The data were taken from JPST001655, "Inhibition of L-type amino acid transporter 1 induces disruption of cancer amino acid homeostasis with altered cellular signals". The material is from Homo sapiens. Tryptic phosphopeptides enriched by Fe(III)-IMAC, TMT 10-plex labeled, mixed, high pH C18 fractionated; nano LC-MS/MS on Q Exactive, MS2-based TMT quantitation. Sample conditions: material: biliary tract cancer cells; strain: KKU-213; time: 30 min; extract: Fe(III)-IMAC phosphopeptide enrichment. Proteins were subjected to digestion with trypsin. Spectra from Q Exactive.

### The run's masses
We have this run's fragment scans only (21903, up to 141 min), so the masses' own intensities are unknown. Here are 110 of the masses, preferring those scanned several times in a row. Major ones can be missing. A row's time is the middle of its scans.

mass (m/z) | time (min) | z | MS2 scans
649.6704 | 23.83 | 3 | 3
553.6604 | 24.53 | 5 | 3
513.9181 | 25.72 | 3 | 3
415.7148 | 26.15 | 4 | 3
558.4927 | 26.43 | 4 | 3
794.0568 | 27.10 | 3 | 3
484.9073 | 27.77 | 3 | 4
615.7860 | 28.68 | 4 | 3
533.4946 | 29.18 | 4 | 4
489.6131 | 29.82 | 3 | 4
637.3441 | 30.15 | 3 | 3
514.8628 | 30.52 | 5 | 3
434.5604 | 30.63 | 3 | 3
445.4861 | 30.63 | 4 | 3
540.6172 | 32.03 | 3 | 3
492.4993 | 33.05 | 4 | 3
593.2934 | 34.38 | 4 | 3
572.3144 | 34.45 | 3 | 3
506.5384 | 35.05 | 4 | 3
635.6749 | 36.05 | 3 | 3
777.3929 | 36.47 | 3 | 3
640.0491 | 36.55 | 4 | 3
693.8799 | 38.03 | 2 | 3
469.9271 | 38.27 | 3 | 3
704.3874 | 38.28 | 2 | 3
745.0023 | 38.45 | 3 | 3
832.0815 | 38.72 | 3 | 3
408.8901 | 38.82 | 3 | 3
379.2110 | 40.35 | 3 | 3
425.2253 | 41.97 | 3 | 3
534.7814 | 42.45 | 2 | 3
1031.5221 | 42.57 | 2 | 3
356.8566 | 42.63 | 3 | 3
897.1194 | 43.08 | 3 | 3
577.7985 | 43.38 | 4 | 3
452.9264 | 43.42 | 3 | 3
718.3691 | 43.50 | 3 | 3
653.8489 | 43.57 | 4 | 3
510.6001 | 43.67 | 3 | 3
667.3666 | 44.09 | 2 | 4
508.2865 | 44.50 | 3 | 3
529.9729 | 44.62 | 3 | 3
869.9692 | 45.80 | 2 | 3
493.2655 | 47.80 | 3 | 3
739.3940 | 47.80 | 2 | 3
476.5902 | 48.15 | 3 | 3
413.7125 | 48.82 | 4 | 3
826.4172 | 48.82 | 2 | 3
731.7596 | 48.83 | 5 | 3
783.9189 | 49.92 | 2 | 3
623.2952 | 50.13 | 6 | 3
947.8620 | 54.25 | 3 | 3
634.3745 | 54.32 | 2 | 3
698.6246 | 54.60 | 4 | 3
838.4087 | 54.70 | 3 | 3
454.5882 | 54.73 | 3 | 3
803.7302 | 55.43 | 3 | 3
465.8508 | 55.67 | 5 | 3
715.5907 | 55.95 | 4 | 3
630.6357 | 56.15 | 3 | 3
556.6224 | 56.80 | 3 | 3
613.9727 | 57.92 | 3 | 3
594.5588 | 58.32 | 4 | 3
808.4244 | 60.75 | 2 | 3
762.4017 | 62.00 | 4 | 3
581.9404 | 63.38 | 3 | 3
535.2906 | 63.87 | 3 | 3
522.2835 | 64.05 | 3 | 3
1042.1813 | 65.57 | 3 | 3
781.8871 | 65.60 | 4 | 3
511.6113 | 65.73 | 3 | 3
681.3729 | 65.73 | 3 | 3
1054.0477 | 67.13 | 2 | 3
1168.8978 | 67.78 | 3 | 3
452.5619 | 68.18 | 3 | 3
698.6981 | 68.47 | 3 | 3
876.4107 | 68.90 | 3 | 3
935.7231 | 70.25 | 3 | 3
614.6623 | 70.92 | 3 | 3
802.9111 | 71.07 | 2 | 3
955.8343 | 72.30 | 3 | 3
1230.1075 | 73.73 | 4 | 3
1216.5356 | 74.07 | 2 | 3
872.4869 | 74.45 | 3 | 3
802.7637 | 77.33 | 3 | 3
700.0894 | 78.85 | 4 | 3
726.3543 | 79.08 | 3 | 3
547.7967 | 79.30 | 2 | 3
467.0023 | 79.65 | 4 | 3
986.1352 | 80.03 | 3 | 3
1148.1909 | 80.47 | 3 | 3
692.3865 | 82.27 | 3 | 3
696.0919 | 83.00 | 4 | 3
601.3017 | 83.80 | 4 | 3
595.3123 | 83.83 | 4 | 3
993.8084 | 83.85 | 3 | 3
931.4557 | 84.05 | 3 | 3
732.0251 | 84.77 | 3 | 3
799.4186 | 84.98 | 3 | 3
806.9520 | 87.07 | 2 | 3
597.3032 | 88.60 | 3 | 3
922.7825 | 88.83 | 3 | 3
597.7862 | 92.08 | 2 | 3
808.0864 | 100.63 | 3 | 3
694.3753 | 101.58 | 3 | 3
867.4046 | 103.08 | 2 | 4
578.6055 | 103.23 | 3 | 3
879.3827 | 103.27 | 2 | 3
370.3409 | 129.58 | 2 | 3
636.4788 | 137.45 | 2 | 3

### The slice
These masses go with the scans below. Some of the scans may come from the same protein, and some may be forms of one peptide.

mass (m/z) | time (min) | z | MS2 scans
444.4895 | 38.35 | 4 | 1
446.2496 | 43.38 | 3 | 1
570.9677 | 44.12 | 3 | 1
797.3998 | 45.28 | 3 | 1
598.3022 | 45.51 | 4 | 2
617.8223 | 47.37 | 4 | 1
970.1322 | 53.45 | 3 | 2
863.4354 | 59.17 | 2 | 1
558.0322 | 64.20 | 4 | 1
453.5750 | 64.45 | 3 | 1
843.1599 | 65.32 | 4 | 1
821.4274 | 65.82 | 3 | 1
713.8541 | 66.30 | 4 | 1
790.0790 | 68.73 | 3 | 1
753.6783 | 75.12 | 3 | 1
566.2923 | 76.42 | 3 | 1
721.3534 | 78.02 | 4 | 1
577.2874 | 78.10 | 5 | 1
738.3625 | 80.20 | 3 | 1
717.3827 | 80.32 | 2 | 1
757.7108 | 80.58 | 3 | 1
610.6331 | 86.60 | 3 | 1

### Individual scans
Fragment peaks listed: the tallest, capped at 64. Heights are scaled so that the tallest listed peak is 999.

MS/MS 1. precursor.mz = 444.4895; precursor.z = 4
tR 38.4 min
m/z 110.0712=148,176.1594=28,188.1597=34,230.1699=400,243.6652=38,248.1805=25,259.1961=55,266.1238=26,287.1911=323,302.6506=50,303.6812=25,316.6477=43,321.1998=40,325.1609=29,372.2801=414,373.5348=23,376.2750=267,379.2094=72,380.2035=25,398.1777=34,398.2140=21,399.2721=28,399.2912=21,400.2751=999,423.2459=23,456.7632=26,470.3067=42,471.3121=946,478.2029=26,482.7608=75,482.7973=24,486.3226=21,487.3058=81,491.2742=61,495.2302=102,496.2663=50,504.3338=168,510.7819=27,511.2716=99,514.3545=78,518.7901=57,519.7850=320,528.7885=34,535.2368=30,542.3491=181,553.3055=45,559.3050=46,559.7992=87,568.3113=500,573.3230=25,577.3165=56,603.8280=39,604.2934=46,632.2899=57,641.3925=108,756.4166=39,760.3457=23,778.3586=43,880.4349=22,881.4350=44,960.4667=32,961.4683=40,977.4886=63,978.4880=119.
Identified fragments:
376.2750	y1 +K(+229.16)
504.3338	y2 +Q
641.3925	y3 +H
321.1998	y3^2
756.4166	y4 +D
456.7632	y5^2 +R
287.1911	b1 +(+229.16)-G
400.2751	b2 +L
471.3121	b3 +A
542.3491	b4 +A
486.3226	y2-18
487.3058	y2-17
491.2742	y6-98^2
519.7850	y7-98^2
568.3113	y8-98^2
603.8280	y9-98^2
518.7901	b9-98^2
259.1961	a1
372.2801	a2
514.3545	a4
266.1238	HQ internal
110.0712	imm H
230.1699	intact tag
Proposed peptide: (+229.16)-GLAAPGS(+79.97)RDHQK(+229.16)
P(correct): 99%
Runners-up: n/a
From: Transmembrane protein 41B (TMEM41B, Q5BJD5)

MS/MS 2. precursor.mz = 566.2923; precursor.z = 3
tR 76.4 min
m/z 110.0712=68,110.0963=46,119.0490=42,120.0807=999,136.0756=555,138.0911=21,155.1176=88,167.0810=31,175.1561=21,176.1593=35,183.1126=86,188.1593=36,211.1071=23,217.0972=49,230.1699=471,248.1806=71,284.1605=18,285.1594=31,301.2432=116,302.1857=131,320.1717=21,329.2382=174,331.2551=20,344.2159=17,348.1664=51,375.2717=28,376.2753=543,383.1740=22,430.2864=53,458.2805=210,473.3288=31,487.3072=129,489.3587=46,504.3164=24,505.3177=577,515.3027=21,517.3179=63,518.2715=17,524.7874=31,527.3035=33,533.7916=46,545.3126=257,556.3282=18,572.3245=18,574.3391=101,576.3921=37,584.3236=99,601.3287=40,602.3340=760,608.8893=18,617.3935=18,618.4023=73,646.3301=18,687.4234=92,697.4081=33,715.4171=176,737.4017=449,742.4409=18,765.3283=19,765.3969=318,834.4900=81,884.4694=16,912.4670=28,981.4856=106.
Identified fragments:
376.2753	y1 +K(+229.16)
505.3177	y2 +E
618.4023	y3 +L
329.2382	b1 +(+229.16)-V
458.2805	b2 +E
545.3126	b3 +S
602.3340	b4 +G
765.3969	b5 +Y
912.4670	b6 +F
487.3072	y2-18
687.4234	y4-98
344.2159	y4-98^2
834.4900	y5-98
527.3035	b3-18
584.3236	b4-18
981.4856	b7-98
301.2432	a1
430.2864	a2
517.3179	a3
574.3391	a4
737.4017	a5
884.4694	a6
120.0807	imm F
136.0756	imm Y
230.1699	intact tag
Proposed peptide: (+229.16)-VESGYFS(+79.97)LEK(+229.16)
P(correct): 99%
Runners-up: n/a
From: Myosin phosphatase Rho-interacting protein (MPRIP, Q6WCQ1)

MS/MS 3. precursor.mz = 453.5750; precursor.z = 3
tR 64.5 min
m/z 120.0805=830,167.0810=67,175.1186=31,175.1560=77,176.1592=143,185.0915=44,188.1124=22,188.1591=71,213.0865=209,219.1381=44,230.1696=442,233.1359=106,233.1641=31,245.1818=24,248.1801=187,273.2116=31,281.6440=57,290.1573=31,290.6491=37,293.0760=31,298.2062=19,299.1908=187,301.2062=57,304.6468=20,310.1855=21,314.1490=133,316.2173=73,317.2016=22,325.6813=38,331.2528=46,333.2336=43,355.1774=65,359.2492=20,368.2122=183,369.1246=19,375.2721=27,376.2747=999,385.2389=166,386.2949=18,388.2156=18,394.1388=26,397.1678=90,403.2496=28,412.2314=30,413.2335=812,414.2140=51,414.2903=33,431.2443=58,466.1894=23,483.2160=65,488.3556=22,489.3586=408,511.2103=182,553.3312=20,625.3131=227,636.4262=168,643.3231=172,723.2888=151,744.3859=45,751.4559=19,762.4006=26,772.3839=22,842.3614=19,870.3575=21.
Identified fragments:
376.2747	y1 +K(+229.16)
489.3586	y2 +L
245.1818	y2^2
636.4262	y3 +F
751.4559	y4 +D
397.1678	b1 +(+229.16)-S(+79.97)
511.2103	b2 +N
723.2888	b4 +PD
870.3575	b5 +F
359.2492	y1-17
413.2335	b2-98
625.3131	b4-98
772.3839	b5-98
483.2160	a2
842.3614	a5
185.0915	PD-28 internal
213.0865	PD internal
120.0805	imm F
230.1696	intact tag
Proposed peptide: (+229.16)-S(+79.97)NPDFLK(+229.16)
P(correct): 99%
Runners-up: n/a
From: Myosin phosphatase Rho-interacting protein (MPRIP, Q6WCQ1)

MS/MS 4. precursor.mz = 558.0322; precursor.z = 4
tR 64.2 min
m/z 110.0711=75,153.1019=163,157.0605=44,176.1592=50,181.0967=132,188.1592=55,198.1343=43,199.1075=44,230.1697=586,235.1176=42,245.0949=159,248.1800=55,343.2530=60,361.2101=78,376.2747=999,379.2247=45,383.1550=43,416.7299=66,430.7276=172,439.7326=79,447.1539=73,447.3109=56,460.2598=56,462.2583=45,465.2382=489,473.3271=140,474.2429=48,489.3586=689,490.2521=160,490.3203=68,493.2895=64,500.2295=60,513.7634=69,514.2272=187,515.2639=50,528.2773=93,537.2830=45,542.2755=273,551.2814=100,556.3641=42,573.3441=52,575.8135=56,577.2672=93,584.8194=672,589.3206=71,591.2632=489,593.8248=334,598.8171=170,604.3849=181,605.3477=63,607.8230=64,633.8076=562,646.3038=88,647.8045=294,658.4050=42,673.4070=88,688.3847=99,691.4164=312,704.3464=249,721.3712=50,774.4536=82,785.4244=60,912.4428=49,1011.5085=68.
Identified fragments:
376.2747	y1 +K(+229.16)
489.3586	y2 +L
604.3849	y3 +D
691.4164	y4 +S
361.2101	b1 +(+229.16)-M
490.2521	b2 +E
589.3206	b3 +V
704.3464	b4 +D
430.7276	b5^2 +R
514.2272	b6^2 +S(+79.97)
591.2632	b8^2 +PG
647.8045	b9^2 +L
673.4070	y4-18
774.4536	y5-64
465.2382	b6-98^2
513.7634	b7-98^2
542.2755	b8-98^2
598.8171	b9-98^2
462.2583	a2
245.0949	PM(+15.99) internal
447.1539	PM(+15.99)SD internal
230.1697	intact tag
Proposed peptide: (+229.16)-MEVDRS(+79.97)PGLPM(+15.99)SDLK(+229.16)
P(correct): 99%
Runners-up: n/a
From: Myosin phosphatase Rho-interacting protein (MPRIP, Q6WCQ1)

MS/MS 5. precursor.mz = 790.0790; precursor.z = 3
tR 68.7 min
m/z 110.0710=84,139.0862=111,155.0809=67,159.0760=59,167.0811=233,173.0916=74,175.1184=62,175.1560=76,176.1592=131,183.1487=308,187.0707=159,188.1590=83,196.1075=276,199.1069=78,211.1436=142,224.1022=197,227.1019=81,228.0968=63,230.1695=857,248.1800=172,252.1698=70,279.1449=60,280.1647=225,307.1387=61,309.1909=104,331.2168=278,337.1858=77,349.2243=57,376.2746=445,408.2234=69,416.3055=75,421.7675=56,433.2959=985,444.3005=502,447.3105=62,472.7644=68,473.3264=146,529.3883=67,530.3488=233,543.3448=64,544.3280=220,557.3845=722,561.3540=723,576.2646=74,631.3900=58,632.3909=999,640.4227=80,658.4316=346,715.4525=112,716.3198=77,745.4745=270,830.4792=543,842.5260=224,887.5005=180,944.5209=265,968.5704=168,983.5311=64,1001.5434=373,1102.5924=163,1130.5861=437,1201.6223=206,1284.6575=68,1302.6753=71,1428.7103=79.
Identified fragments:
376.2746	y1 +K(+229.16)
433.2959	y2 +G
561.3540	y3 +Q
632.3909	y4 +A
745.4745	y5 +L
842.5260	y6 +P
421.7675	y6^2
331.2168	b1 +(+229.16)-T
444.3005	b2 +L
557.3845	b3 +L
658.4316	b4 +T
715.4525	b5 +G
830.4792	b6 +D
887.5005	b7 +G
944.5209	b8 +G
1001.5434	b9 +G
1130.5861	b10 +E
1201.6223	b11 +A
1302.6753	b12 +T
543.3448	y3-18
544.3280	y3-17
968.5704	y8-98
640.4227	b4-18
983.5311	b9-18
1284.6575	b12-18
1428.7103	b14-98
416.3055	a2
529.3883	a3
1102.5924	a10
155.0809	AT-18 internal
159.0760	TG internal
173.0916	AT internal
183.1487	PL-28 internal
187.0707	GE internal
211.1436	PL internal
230.1695	intact tag
Proposed peptide: (+229.16)-TLLTGDGGGEATGS(+79.97)PLAQGK(+229.16)
P(correct): 99%
Runners-up: n/a
From: Myosin phosphatase Rho-interacting protein (MPRIP, Q6WCQ1)

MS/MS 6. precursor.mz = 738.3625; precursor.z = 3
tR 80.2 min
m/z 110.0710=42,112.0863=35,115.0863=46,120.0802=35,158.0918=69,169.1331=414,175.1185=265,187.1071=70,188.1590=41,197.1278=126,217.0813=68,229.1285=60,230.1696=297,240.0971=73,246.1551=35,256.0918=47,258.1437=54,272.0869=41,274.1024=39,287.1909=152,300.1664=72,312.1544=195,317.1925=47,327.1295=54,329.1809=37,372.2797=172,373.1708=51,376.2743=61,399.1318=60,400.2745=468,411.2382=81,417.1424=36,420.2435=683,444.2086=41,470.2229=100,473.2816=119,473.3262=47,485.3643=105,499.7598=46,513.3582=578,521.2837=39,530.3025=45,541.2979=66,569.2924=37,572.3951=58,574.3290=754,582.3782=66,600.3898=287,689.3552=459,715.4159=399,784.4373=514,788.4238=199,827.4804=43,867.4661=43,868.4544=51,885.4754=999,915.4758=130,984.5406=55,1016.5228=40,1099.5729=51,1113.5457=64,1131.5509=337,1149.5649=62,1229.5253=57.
Identified fragments:
175.1185	y1 +R
246.1551	y2 +A
317.1925	y3 +A
473.2816	y5 +GV
574.3290	y6 +T
689.3552	y7 +D
788.4238	y8 +V
885.4754	y9 +P
984.5406	y10 +V
1099.5729	y11 +D
287.1909	b1 +(+229.16)-G
400.2745	b2 +L
513.3582	b3 +L
600.3898	b4 +S
715.4159	b5 +D
1229.5253	b9
158.0918	y1-17
229.1285	y2-17
300.1664	y3-17
867.4661	y9-18
868.4544	y9-17
582.3782	b4-18
784.4373	b6-98
915.4758	b7-98
1016.5228	b8-98
1131.5509	b9-98
372.2797	a2
485.3643	a3
572.3951	a4
169.1331	VP-28 internal
197.1278	VP internal
217.0813	TD internal
256.0918	DTG-18 internal
258.1437	TGV internal
274.1024	DTG internal
312.1544	DVP internal
329.1809	TGVA internal
373.1708	VDTG internal
470.2229	PVDTG internal
569.2924	PVDTGV internal
112.0863	imm R-17
230.1696	intact tag
Proposed peptide: (+229.16)-GLLSDS(+79.97)MTDVPVDTGVAAR
P(correct): 90%
Runners-up: (+229.16)-GLLSDSMT(+79.97)DVPVDTGVAAR 5%
The fragments leave the site open.
From: Tumor protein D54 (TPD52L2, O43399)

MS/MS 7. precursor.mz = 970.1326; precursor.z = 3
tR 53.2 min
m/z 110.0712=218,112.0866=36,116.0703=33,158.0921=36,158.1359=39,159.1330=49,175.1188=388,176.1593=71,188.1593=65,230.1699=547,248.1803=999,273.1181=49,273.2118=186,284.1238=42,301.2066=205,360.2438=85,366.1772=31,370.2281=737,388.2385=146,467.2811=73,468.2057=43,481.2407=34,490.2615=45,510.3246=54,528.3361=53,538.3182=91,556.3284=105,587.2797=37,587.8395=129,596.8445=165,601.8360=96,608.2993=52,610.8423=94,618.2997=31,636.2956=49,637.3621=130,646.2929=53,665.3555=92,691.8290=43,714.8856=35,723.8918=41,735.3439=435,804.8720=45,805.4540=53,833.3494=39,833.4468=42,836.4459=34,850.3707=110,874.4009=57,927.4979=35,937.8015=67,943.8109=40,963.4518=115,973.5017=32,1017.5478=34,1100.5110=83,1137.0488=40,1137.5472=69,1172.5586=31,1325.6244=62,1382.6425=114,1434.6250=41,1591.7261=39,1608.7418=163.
Identified fragments:
175.1188	y1 +R
388.2385	y3 +GR
1325.6244	y14
1382.6425	y15 +G
691.8290	y15^2
735.3439	b16^2
158.0921	y1-17
370.2281	y3-18
556.3284	b3-18
110.0712	imm H
112.0866	imm R-17
230.1699	intact tag
Proposed peptide: (+229.16)-TSRHSSGGGGGGAGGGGGSMGGGGSGFISGRR
P(correct): 60%
Runners-up: something else 40%

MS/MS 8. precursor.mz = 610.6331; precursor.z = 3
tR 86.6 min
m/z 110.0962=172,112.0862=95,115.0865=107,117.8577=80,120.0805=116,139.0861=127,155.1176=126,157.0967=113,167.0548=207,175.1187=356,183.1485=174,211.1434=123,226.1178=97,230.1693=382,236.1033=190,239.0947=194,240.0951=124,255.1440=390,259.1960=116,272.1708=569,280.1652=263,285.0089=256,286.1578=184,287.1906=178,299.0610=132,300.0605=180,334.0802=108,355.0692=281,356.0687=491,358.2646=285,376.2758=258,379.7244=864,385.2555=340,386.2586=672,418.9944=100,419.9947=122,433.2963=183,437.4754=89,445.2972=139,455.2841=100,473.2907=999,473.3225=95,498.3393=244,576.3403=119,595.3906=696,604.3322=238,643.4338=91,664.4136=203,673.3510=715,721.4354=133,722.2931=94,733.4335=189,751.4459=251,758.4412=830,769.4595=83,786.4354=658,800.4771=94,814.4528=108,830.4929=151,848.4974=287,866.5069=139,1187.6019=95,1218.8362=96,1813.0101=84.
Identified fragments:
175.1187	y1 +R
272.1708	y2 +P
385.2555	y3 +L
498.3393	y4 +L
595.3906	y5 +P
287.1906	b1 +(+229.16)-G
386.2586	b2 +V
473.2907	b3 +S
604.3322	b4 +M
255.1440	y2-17
664.4136	y6-98
751.4459	y7-98
848.4974	y8-98
455.2841	b3-18
673.3510	b5-98
786.4354	b6-98
259.1960	a1
358.2646	a2
445.2972	a3
576.3403	a4
183.1485	LP-28 internal
211.1434	LP internal
112.0862	imm R-17
230.1693	intact tag
Proposed peptide: (+229.16)-GVSMS(+79.97)LPSS(+79.97)PLLPR
P(correct): 95%
Runners-up: (+229.16)-GVSMS(+79.97)LPS(+79.97)SPLLPR 5%
The fragments leave the site open.
From: Protein TANC1 (TANC1, Q9C0D5)

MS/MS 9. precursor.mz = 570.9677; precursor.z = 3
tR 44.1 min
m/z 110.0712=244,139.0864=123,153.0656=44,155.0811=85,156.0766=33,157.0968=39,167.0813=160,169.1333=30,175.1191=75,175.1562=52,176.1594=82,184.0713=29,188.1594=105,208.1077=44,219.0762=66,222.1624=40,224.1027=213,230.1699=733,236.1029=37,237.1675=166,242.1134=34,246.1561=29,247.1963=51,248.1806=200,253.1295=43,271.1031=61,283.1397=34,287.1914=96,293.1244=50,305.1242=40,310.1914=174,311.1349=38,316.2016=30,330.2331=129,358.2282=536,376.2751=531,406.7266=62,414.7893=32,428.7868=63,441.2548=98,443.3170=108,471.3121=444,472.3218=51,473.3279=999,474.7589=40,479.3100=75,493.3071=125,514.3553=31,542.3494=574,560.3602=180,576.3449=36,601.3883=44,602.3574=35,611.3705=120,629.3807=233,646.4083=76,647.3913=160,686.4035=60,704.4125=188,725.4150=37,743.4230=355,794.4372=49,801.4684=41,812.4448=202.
Identified fragments:
376.2751	y1 +K(+229.16)
473.3279	y2 +P
237.1675	y2^2
560.3602	y3 +S
647.3913	y4 +S
704.4125	y5 +G
801.4684	y6 +P
358.2282	b1 +(+229.16)-Q
471.3121	b2 +I
542.3494	b3 +A
629.3807	b4 +S
743.4230	b5 +N
686.4035	y5-18
611.3705	b4-18
725.4150	b5-18
812.4448	b6-98
330.2331	a1
443.3170	a2
514.3553	a3
601.3883	a4
155.0811	PG internal
224.1027	PGS-18 internal
242.1134	PGS internal
230.1699	intact tag
Proposed peptide: (+229.16)-QIASNS(+79.97)PGSSPK(+229.16)
P(correct): 99%
Runners-up: n/a
From: Protein TANC1 (TANC1, Q9C0D5)

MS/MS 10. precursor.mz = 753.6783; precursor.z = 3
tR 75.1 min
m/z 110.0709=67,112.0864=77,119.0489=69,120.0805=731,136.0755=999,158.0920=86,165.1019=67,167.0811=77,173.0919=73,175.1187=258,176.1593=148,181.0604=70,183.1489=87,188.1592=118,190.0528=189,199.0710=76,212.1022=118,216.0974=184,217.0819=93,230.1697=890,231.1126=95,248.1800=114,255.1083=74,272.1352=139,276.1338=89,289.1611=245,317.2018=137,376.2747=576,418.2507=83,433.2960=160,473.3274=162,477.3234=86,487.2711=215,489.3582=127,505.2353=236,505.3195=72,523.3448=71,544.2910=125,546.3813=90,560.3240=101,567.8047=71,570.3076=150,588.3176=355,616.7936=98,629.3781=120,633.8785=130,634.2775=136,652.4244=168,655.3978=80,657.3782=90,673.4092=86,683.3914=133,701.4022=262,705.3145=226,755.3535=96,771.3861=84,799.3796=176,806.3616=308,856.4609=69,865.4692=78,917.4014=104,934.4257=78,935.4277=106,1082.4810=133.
Identified fragments:
175.1187	y1 +R
289.1611	y2 +N
505.2353	y4 +SE
634.2775	y5 +E
705.3145	y6 +A
806.3616	y7 +T
934.4257	y8 +Q
317.2018	b1 +(+229.16)-S
418.2507	b2 +T
799.3796	b5 +S(+79.97)TL
158.0920	y1-17
272.1352	y2-17
917.4014	y8-17
487.2711	b3-98
588.3176	b4-98
701.4022	b5-98
771.3861	a5
173.0919	TA internal
199.0710	ES-18 internal
216.0974	SQ internal
217.0819	ES internal
276.1338	QF internal
112.0864	imm R-17
120.0805	imm F
136.0755	imm Y
230.1697	intact tag
935.4277	y8 13C
Proposed peptide: (+229.16)-STS(+79.97)TLYSQFQTAESENR as its M+1 isotope
P(correct): 75%
Runners-up: (+229.16)-STST(+79.97)LYSQFQTAESENR as its M+1 isotope 20%
The fragments leave the site open.
From: Myotubularin-related protein 5 (SBF1, O95248)

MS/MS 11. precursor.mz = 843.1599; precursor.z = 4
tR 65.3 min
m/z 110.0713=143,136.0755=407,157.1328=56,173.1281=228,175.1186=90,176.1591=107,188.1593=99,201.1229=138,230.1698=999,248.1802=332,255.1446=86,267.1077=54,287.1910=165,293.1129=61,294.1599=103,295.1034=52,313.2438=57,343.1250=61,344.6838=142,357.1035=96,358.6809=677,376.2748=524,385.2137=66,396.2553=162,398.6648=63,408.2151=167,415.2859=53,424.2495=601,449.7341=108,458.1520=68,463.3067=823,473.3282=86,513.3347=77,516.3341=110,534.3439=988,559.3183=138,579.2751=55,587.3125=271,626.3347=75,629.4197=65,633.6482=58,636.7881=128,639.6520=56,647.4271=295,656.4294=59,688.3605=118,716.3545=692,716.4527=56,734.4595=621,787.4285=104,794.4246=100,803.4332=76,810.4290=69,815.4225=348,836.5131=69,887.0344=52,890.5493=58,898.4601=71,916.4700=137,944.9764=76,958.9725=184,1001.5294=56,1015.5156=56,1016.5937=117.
Identified fragments:
376.2748	y1 +K(+229.16)
463.3067	y2 +S
534.3439	y3 +A
647.4271	y4 +L
734.4595	y5 +S
890.5493	y7 +GV
287.1910	b1 +(+229.16)-G
424.2495	b2 +H
587.3125	b3 +Y
294.1599	b3^2
716.3545	b4 +E
358.6809	b4^2
815.4225	b5 +V
408.2151	b5^2
916.4700	b6 +T
516.3341	y3-18
629.4197	y4-18
716.4527	y5-18
1016.5937	y9-98
836.5131	y13-98^2
887.0344	y14-98^2
898.4601	b6-18
449.7341	b6-18^2
579.2751	b9-98^2
636.7881	b10-98^2
958.9725	b14-98^2
1015.5156	b15-98^2
396.2553	a2
559.3183	a3
688.3605	a4
787.4285	a5
173.1281	VT-28 internal
201.1229	VT internal
293.1129	YE internal
415.2859	GK(+229.16) internal
656.4294	GK(+229.16)LQ internal
110.0713	imm H
136.0755	imm Y
230.1698	intact tag
Proposed peptide: (+229.16)-GHYEVTGS(+79.97)DDETGK(+229.16)LQGS(+79.97)GVSLASK(+229.16)
P(correct): 75%
Runners-up: (+229.16)-GHYEVT(+79.97)GSDDETGK(+229.16)LQGS(+79.97)GVSLASK(+229.16) 20%
The fragments leave the site open.
From: Neuroblast differentiation-associated protein AHNAK (AHNAK, Q09666)

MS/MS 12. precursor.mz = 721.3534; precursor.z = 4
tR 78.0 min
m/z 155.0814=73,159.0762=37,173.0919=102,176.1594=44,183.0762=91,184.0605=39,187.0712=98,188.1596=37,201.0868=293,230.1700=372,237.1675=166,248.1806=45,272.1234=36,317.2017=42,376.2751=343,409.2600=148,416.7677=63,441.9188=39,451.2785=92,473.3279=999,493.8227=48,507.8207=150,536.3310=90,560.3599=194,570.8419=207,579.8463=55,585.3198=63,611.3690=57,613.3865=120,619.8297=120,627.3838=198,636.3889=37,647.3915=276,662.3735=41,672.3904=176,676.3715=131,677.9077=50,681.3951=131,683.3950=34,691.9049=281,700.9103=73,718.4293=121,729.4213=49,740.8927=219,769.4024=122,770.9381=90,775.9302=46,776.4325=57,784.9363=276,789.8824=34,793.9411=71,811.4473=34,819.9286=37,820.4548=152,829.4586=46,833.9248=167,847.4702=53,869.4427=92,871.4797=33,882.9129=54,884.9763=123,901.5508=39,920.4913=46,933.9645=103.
Identified fragments:
376.2751	y1 +K(+229.16)
473.3279	y2 +P
237.1675	y2^2
560.3599	y3 +S
647.3915	y4 +S
718.4293	y5 +A
847.4702	y6 +E
317.2017	b1 +(+229.16)-S
416.7677	b4^2 +SK(+229.16)A
585.3198	b7^2 +S(+79.97)LG
789.8824	b10^2 +S(+79.97)LE
882.9129	b12^2 +GE
829.4586	y6-18
901.5508	b5-98
451.2785	b5-98^2
507.8207	b6-98^2
536.3310	b7-98^2
619.8297	b8-98^2
676.3715	b9-98^2
740.8927	b10-98^2
769.4024	b11-98^2
833.9248	b12-98^2
869.4427	b13-98^2
933.9645	b14-98^2
159.0762	AS internal
173.0919	EA-28 internal
183.0762	EA-18 internal
187.0712	EG internal
201.0868	EA internal
272.1234	AEA internal
230.1700	intact tag
Proposed peptide: (+229.16)-SSK(+229.16)AS(+79.97)LGS(+79.97)LEGEAEAEASSPK(+229.16)
P(correct): 85%
Runners-up: (+229.16)-SS(+79.97)K(+229.16)ASLGS(+79.97)LEGEAEAEASSPK(+229.16) 10%
The fragments leave the site open.
From: Neuroblast differentiation-associated protein AHNAK (AHNAK, Q09666)

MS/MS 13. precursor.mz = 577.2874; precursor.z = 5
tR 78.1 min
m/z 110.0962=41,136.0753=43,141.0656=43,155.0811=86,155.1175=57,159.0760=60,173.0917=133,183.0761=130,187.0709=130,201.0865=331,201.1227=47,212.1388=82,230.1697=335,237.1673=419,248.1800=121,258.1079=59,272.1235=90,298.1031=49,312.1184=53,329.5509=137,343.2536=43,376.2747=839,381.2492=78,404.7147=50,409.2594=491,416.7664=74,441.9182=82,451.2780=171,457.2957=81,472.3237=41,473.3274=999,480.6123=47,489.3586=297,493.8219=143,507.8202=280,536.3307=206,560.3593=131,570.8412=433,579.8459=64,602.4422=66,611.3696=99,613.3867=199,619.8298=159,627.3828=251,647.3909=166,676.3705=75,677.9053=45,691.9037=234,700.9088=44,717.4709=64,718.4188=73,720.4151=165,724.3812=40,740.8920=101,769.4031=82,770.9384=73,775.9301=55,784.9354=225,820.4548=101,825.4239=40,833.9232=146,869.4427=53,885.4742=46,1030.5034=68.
The same neutral mass as scan 12, in a different charge state and at about the same time. Recurring here: scan 12's b4^2, y1, y2, y2^2, y3 and y4.
Identified fragments:
376.2747	y1 +K(+229.16)
473.3274	y2 +P
237.1673	y2^2
560.3593	y3 +S
647.3909	y4 +S
381.2492	b3^2 +(+229.16)-SSK(+229.16)
416.7664	b4^2 +A
451.2780	b5-98^2
507.8202	b6-98^2
536.3307	b7-98^2
619.8298	b8-98^2
676.3705	b9-98^2
740.8920	b10-98^2
769.4031	b11-98^2
833.9232	b12-98^2
869.4427	b13-98^2
141.0656	AS-18 internal
159.0760	AS internal
173.0917	EA-28 internal
183.0761	EA-18 internal
187.0709	EG internal
201.0865	EA internal
258.1079	GEA internal
272.1235	AEA internal
230.1697	intact tag
Proposed peptide: (+229.16)-SSK(+229.16)AS(+79.97)LGS(+79.97)LEGEAEAEASSPK(+229.16)
P(correct): 95%
Runners-up: n/a
From: Neuroblast differentiation-associated protein AHNAK (AHNAK, Q09666)

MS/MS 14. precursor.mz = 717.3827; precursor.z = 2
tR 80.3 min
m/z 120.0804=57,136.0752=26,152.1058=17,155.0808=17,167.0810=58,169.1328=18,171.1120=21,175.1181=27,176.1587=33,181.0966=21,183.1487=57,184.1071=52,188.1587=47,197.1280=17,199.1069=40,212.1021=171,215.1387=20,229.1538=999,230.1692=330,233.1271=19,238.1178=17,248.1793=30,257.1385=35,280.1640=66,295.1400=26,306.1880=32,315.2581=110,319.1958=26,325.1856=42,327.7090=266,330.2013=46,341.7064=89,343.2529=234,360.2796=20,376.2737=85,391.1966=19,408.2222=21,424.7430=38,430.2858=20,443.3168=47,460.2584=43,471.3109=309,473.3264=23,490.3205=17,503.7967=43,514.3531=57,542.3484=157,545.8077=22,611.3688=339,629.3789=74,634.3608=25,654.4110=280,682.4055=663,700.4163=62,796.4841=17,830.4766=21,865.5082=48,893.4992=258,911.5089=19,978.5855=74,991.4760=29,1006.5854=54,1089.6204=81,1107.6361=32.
Identified fragments:
229.1538	y2 +PI
330.2013	y3 +T
343.2529	b1 +(+229.16)-L
471.3109	b2 +Q
542.3484	b3 +A
991.4760	b7
611.3688	b4-98
682.4055	b5-98
893.4992	b7-98
1006.5854	b8-98
1107.6361	b9-98
315.2581	a1
443.3168	a2
514.3531	a3
171.1120	TP-28 internal
181.0966	TP-18 internal
184.1071	PN-28 internal
197.1280	LT-18 internal
199.1069	TP internal
212.1021	PN internal
215.1387	LT internal
325.1856	PNL internal
230.1692	intact tag
Proposed peptide: (+229.16)-LQAS(+79.97)APNLTPI
P(correct): 98%
Runners-up: n/a
From: Gap junction beta-3 protein (GJB3, O75712)

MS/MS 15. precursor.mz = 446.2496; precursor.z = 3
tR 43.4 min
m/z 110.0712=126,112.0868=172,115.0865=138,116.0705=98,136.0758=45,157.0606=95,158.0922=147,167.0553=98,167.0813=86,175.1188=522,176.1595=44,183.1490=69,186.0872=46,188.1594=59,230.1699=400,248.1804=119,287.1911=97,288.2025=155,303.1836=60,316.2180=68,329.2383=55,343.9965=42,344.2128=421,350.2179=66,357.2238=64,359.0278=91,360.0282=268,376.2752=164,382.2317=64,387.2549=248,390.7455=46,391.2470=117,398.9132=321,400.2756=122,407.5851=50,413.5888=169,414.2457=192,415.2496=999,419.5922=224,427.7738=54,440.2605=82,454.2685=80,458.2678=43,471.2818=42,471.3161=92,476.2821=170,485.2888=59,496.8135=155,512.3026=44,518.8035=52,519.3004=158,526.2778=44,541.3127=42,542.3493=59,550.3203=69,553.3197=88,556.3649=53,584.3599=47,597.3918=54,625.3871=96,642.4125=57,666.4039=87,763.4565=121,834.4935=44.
Identified fragments:
175.1188	y1 +R
288.2025	y2 +I
344.2128	b1 +(+229.16)-N
415.2496	b2 +A
512.3026	b3 +P
625.3871	b4 +L
391.2470	b5^2 +R
158.0922	y1-17
357.2238	y3-98
458.2678	y4-98
476.2821	b7-98^2
316.2180	a1
387.2549	a2
597.3918	a4
413.5888	prec-98^3
112.0868	imm R-17
230.1699	intact tag
Proposed peptide: (+229.16)-NAPLRTS(+79.97)IR
P(correct): 95%
Runners-up: (+229.16)-NAPLRT(+79.97)SIR 5%
The fragments leave the site open.
From: Protein TANC1 (TANC1, Q9C0D5)

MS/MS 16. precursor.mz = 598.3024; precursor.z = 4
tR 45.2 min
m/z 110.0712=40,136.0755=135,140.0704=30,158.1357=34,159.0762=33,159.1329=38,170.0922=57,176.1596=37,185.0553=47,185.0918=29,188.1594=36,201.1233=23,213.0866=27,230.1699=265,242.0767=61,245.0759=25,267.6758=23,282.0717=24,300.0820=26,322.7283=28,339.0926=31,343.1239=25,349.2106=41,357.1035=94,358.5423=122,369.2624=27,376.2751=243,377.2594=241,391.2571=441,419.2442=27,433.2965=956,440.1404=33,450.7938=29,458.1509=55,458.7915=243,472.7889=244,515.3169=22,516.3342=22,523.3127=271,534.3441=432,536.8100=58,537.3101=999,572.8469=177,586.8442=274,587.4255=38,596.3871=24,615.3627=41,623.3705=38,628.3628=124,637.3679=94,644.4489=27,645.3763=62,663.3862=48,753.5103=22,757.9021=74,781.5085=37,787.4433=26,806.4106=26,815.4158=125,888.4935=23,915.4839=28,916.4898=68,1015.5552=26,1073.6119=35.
Identified fragments:
376.2751	y1 +K(+229.16)
433.2965	y2 +G
534.3441	y3 +T
267.6758	y3^2
663.3862	y4 +E
587.4255	b1 +(+229.16)-K(+229.16)
644.4489	b2 +G
322.7283	b2^2
781.5085	b3 +H
391.2571	b3^2
472.7889	b4^2 +Y
1073.6119	b5 +E
537.3101	b5^2
358.5423	b5^3
586.8442	b6^2 +V
637.3679	b7^2 +T
516.3342	y3-18
645.3763	y4-18
628.3628	b7-18^2
757.9021	b10-98^2
815.4158	b11-98^2
753.5103	a3
159.0762	TG internal
201.1233	VT internal
245.0759	DE internal
110.0712	imm H
136.0755	imm Y
230.1699	intact tag
Proposed peptide: (+229.16)-K(+229.16)GHYEVTGS(+79.97)DDETGK(+229.16)
P(correct): 75%
Runners-up: (+229.16)-K(+229.16)GHYEVT(+79.97)GSDDETGK(+229.16) 20%
The fragments leave the site open.
From: Neuroblast differentiation-associated protein AHNAK (AHNAK, Q09666)

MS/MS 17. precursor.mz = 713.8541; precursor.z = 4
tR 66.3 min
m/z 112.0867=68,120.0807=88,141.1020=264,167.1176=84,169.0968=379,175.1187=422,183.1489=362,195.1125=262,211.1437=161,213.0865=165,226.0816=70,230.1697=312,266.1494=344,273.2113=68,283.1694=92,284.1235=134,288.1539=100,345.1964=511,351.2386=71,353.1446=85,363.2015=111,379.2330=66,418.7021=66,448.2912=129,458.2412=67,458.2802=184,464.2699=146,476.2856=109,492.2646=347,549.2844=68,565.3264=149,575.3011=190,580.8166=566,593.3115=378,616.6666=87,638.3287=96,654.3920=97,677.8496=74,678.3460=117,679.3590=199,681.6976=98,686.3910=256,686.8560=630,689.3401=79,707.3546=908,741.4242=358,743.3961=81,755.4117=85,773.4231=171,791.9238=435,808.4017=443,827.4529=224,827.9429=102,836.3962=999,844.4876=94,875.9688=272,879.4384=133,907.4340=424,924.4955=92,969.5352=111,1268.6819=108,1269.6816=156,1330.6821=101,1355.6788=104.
Identified fragments:
175.1187	y1 +R
565.3264	y4 +PHR
283.1694	y4^2
345.1964	b1 +(+229.16)-D
492.2646	b2 +F
593.3115	b3 +T
707.3546	b4 +N
836.3962	b5 +E
907.4340	b6 +A
844.4876	y7-98
580.8166	y11-98^2
638.3287	y12-98^2
686.8560	y13-98^2
743.3961	y14-98^2
791.9238	y15-98^2
875.9688	y17-98^2
924.4955	y18-98^2
575.3011	b3-18
689.3401	b4-18
464.2699	a2
679.3590	a4
808.4017	a5
879.4384	a6
141.1020	AP-28 internal
167.1176	PP-28 internal
169.0968	AP internal
183.1489	PL-28 internal
195.1125	PP internal
211.1437	PL internal
213.0865	PD internal
266.1494	APP internal
284.1235	PDA internal
363.2015	PPAP internal
379.2330	PAPL internal
476.2856	PPAPL internal
112.0867	imm R-17
120.0807	imm F
230.1697	intact tag
Proposed peptide: (+229.16)-DFTNEAPPAPLPDASASPLS(+79.97)PHRR
P(correct): 70%
Runners-up: (+229.16)-DFTNEAPPAPLPDASAS(+79.97)PLSPHRR 20%; (+229.16)-DFTNEAPPAPLPDAS(+79.97)ASPLSPHRR 10%
The fragments leave the site open.
From: Myosin phosphatase Rho-interacting protein (MPRIP, Q6WCQ1)

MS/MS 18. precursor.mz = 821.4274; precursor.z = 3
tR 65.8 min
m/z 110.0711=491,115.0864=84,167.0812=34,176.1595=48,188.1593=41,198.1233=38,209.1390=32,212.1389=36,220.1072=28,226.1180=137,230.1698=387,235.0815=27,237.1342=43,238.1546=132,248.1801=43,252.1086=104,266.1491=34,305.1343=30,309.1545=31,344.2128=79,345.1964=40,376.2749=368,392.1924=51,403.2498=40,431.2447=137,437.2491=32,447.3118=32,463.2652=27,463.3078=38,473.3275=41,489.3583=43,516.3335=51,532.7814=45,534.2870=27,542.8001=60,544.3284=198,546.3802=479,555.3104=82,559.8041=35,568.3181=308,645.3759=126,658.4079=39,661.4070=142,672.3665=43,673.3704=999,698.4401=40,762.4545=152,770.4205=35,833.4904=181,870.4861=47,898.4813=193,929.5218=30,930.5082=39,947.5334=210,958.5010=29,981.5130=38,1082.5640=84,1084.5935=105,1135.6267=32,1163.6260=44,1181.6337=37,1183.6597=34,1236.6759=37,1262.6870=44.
Identified fragments:
376.2749	y1 +K(+229.16)
489.3583	y2 +I
546.3802	y3 +G
661.4070	y4 +D
762.4545	y5 +T
833.4904	y6 +A
947.5334	y7 +N
1084.5935	y8 +H
542.8001	y8^2
1183.6597	y9 +V
344.2128	b1 +(+229.16)-N
431.2447	b2 +S
544.3284	b3 +L
673.3704	b4 +E
770.4205	b5 +P
898.4813	b6 +Q
929.5218	y7-18
930.5082	y7-17
534.2870	y8-17^2
981.5130	b7-98
1082.5640	b8-98
1181.6337	b9-98
403.2498	a2
516.3335	a3
645.3759	a4
870.4861	a6
198.1233	PQ-28 internal
209.1390	VH-28 internal
226.1180	PQ internal
237.1342	VH internal
252.1086	HN internal
437.2491	TVVH internal
110.0711	imm H
230.1698	intact tag
Proposed peptide: (+229.16)-NSLEPQT(+79.97)TVVHNATDGIK(+229.16)
P(correct): 55%
Runners-up: (+229.16)-NSLEPQTT(+79.97)VVHNATDGIK(+229.16) 45%
The fragments leave the site open.
From: Isoform 9 of Calcium/calmodulin-dependent protein kinase type II subunit gamma (CAMK2G, Q13555-9)

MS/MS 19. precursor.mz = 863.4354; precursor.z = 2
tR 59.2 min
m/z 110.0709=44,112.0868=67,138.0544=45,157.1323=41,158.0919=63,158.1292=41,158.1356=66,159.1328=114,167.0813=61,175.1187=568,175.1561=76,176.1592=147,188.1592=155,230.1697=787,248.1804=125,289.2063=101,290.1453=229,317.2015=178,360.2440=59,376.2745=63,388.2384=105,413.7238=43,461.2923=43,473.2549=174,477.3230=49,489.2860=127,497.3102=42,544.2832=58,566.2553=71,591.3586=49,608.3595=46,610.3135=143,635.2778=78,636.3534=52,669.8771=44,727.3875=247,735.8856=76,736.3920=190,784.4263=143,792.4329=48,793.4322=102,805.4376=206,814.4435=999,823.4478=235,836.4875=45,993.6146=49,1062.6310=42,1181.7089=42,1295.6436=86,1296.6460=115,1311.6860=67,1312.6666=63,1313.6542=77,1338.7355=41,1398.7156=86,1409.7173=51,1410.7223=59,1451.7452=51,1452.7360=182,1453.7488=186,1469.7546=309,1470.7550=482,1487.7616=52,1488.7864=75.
Identified fragments:
175.1187	y1 +R
290.1453	y2 +D
566.2553	y4 +FE
317.2015	b1 +(+229.16)-S
388.2384	b2 +A
489.2860	b3 +T
636.3534	b4 +F
993.6146	b5 +K(+229.16)
497.3102	b5^2
158.0919	y1-17
635.2778	y5-98
1311.6860	y9-98
1062.6310	b6-98
1338.7355	b8-98
669.8771	b8-98^2
727.3875	b9-98^2
289.2063	a1
360.2440	a2
461.2923	a3
608.3595	a4
814.4435	prec-98^2
112.0868	imm R-17
230.1697	intact tag
Proposed peptide: (+229.16)-SATFK(+229.16)S(+79.97)FEDR
P(correct): 99%
Runners-up: n/a
From: Tumor protein D54 (TPD52L2, O43399)

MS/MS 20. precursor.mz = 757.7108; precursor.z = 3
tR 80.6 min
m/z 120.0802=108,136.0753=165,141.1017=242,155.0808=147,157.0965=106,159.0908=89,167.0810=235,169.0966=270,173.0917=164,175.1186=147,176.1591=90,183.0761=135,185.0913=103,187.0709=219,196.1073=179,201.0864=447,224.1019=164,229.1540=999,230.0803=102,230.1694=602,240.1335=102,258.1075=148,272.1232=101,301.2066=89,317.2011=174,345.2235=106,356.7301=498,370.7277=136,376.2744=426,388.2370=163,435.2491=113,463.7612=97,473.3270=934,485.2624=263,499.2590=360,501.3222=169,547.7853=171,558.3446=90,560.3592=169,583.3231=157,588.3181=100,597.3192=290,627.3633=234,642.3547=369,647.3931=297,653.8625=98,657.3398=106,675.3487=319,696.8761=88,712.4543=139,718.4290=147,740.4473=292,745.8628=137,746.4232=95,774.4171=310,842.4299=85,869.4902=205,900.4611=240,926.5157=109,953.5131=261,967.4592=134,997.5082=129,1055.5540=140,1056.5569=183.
Relative to scan 12, this peptide measures about 611.27 Da lighter. The peaks in common include scan 12's y1, y2, y3, y4 and y5.
Identified fragments:
376.2744	y1 +K(+229.16)
473.3270	y2 +P
560.3592	y3 +S
647.3931	y4 +S
718.4290	y5 +A
301.2066	b1 +(+229.16)-A
388.2370	b2 +S
501.3222	b3 +L
558.3446	b4 +G
967.4592	b7 +S(+79.97)LE
627.3633	b5-98
740.4473	b6-98
869.4902	b7-98
926.5157	b8-98
1055.5540	b9-98
258.1075	GEA internal
272.1232	AEA internal
230.1694	intact tag
1056.5569	b9-98 13C
Proposed peptide: (+229.16)-ASLGS(+79.97)LEGEAEAEASSPK(+229.16)
P(correct): 99%
Runners-up: n/a
From: Neuroblast differentiation-associated protein AHNAK (AHNAK, Q09666)

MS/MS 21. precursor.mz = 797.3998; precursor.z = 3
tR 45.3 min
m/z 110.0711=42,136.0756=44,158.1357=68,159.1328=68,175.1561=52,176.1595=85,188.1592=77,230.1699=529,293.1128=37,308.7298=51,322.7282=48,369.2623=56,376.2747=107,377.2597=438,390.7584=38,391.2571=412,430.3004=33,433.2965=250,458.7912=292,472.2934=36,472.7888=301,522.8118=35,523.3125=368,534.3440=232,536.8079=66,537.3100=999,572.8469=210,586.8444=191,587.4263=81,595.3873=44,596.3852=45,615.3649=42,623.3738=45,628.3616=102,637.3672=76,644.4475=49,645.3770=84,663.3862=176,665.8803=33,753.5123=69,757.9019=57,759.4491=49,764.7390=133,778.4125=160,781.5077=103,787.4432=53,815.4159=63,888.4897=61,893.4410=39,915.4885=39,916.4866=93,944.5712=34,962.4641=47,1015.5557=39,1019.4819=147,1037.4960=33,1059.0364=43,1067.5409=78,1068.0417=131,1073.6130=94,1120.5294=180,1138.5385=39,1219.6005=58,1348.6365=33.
Identified fragments:
376.2747	y1 +K(+229.16)
433.2965	y2 +G
534.3440	y3 +T
663.3862	y4 +E
778.4125	y5 +D
893.4410	y6 +D
587.4263	b1 +(+229.16)-K(+229.16)
644.4475	b2 +G
322.7282	b2^2
781.5077	b3 +H
391.2571	b3^2
944.5712	b4 +Y
472.7888	b4^2
1073.6130	b5 +E
537.3100	b5^2
586.8444	b6^2 +V
637.3672	b7^2 +T
665.8803	b8^2 +G
645.3770	y4-18
962.4641	y7-98
1019.4819	y8-98
1120.5294	y9-98
1219.6005	y10-98
1348.6365	y11-98
628.3616	b7-18^2
757.9019	b10-98^2
815.4159	b11-98^2
753.5123	a3
764.7390	prec-98^3
293.1128	YE internal
110.0711	imm H
136.0756	imm Y
230.1699	intact tag
Proposed peptide: (+229.16)-K(+229.16)GHYEVTGS(+79.97)DDETGK(+229.16)
P(correct): 95%
Runners-up: n/a
From: Neuroblast differentiation-associated protein AHNAK (AHNAK, Q09666)

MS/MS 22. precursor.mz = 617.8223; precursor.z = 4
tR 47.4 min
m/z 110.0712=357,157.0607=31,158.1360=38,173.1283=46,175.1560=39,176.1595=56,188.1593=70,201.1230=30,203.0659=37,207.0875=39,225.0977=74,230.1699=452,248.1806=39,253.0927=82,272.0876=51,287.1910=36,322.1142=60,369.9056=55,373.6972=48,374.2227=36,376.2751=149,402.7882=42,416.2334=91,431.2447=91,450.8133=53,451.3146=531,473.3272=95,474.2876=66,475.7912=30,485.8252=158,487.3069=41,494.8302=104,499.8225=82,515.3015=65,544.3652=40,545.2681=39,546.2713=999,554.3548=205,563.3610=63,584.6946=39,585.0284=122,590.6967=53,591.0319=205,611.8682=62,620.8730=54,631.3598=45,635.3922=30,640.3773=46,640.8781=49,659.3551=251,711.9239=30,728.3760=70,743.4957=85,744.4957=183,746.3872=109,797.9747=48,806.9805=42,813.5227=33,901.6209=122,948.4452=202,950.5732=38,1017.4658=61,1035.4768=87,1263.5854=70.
Identified fragments:
376.2751	y1 +K(+229.16)
402.7882	y3^2 +AK(+229.16)
901.6209	y4 +P
451.3146	y4^2
287.1910	b1 +(+229.16)-G
374.2227	b2 +S
431.2447	b3 +G
546.2713	b4 +D
659.3551	b5 +I
746.3872	b6 +S
948.4452	b8 +SD
1035.4768	b9 +S
1263.5854	b11 +ID
485.8252	y5-98^2
554.3548	y6-98^2
611.8682	y7-98^2
711.9239	y9-98^2
728.3760	b6-18
1017.4658	b9-18
631.3598	a5
173.1283	IS-28 internal
201.1230	IS internal
203.0659	SD internal
225.0977	DH-28 internal
253.0927	DH internal
110.0712	imm H
230.1699	intact tag
Proposed peptide: (+229.16)-GSGDISSDSIDHS(+79.97)PAK(+229.16)K(+229.16)
P(correct): 99%
Runners-up: n/a
From: Histone-lysine N-methyltransferase SUV39H2 (SUV39H2, Q9H5I1)

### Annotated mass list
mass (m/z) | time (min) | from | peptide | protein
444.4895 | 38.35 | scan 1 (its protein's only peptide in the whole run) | (+229.16)-GLAAPGS(+79.97)RDHQK(+229.16) | TMEM41B (rests on one peptide)
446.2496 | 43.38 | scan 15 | (+229.16)-NAPLRTS(+79.97)IR (site uncertain) | TANC1
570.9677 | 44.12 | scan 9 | (+229.16)-QIASNS(+79.97)PGSSPK(+229.16) | TANC1
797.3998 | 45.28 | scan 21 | (+229.16)-K(+229.16)GHYEVTGS(+79.97)DDETGK(+229.16) | AHNAK
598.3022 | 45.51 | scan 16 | (+229.16)-K(+229.16)GHYEVTGS(+79.97)DDETGK(+229.16) (site uncertain) | AHNAK
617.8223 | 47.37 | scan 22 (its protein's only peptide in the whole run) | (+229.16)-GSGDISSDSIDHS(+79.97)PAK(+229.16)K(+229.16) | SUV39H2 (rests on one peptide)
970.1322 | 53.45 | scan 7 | (+229.16)-TSRHSSGGGGGGAGGGGGSMGGGGSGFISGRR (uncertain) | -
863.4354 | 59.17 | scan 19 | (+229.16)-SATFK(+229.16)S(+79.97)FEDR | TPD52L2
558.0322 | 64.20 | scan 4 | (+229.16)-MEVDRS(+79.97)PGLPM(+15.99)SDLK(+229.16) | MPRIP
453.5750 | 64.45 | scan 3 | (+229.16)-S(+79.97)NPDFLK(+229.16) | MPRIP
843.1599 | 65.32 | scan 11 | (+229.16)-GHYEVTGS(+79.97)DDETGK(+229.16)LQGS(+79.97)GVSLASK(+229.16) (site uncertain) | AHNAK
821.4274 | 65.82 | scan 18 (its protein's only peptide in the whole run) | (+229.16)-NSLEPQT(+79.97)TVVHNATDGIK(+229.16) (site uncertain) | CAMK2G (rests on one peptide)
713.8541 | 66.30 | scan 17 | (+229.16)-DFTNEAPPAPLPDASASPLS(+79.97)PHRR (site uncertain) | MPRIP
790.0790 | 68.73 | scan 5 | (+229.16)-TLLTGDGGGEATGS(+79.97)PLAQGK(+229.16) | MPRIP
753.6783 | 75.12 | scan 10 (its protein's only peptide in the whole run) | (+229.16)-STS(+79.97)TLYSQFQTAESENR as its M+1 isotope (site uncertain) | SBF1 (rests on one peptide)
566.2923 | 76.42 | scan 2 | (+229.16)-VESGYFS(+79.97)LEK(+229.16) | MPRIP
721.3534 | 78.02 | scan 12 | (+229.16)-SSK(+229.16)AS(+79.97)LGS(+79.97)LEGEAEAEASSPK(+229.16) (site uncertain) | AHNAK
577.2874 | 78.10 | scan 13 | (+229.16)-SSK(+229.16)AS(+79.97)LGS(+79.97)LEGEAEAEASSPK(+229.16) | AHNAK
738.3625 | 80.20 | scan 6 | (+229.16)-GLLSDS(+79.97)MTDVPVDTGVAAR (site uncertain) | TPD52L2
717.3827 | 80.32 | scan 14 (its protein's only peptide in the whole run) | (+229.16)-LQAS(+79.97)APNLTPI | GJB3 (rests on one peptide)
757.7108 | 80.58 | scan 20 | (+229.16)-ASLGS(+79.97)LEGEAEAEASSPK(+229.16) | AHNAK
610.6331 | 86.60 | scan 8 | (+229.16)-GVSMS(+79.97)LPSS(+79.97)PLLPR (site uncertain) | TANC1

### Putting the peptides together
- Scans 2, 3, 4, 5 and 17: 5 peptides of Myosin phosphatase Rho-interacting protein (MPRIP, Q6WCQ1). These scans cover residues 263-272, 346-369, 614-628, 878-897 and 993-999 of its 1025 residues.
- Scans 6 and 19: 2 peptides of Tumor protein D54 (TPD52L2, O43399). These scans cover residues 16-34 and 161-170 of its 206 residues.
- Scans 8, 9 and 15: 3 peptides of Protein TANC1 (TANC1, Q9C0D5). These scans cover residues 59-72, 333-341 and 439-450 of its 1861 residues.
- Scans 11, 12, 13, 16, 20 and 21: 4 peptides of Neuroblast differentiation-associated protein AHNAK (AHNAK, Q09666). These scans cover residues 5745-5765 and 5833-5858 of its 5890 residues.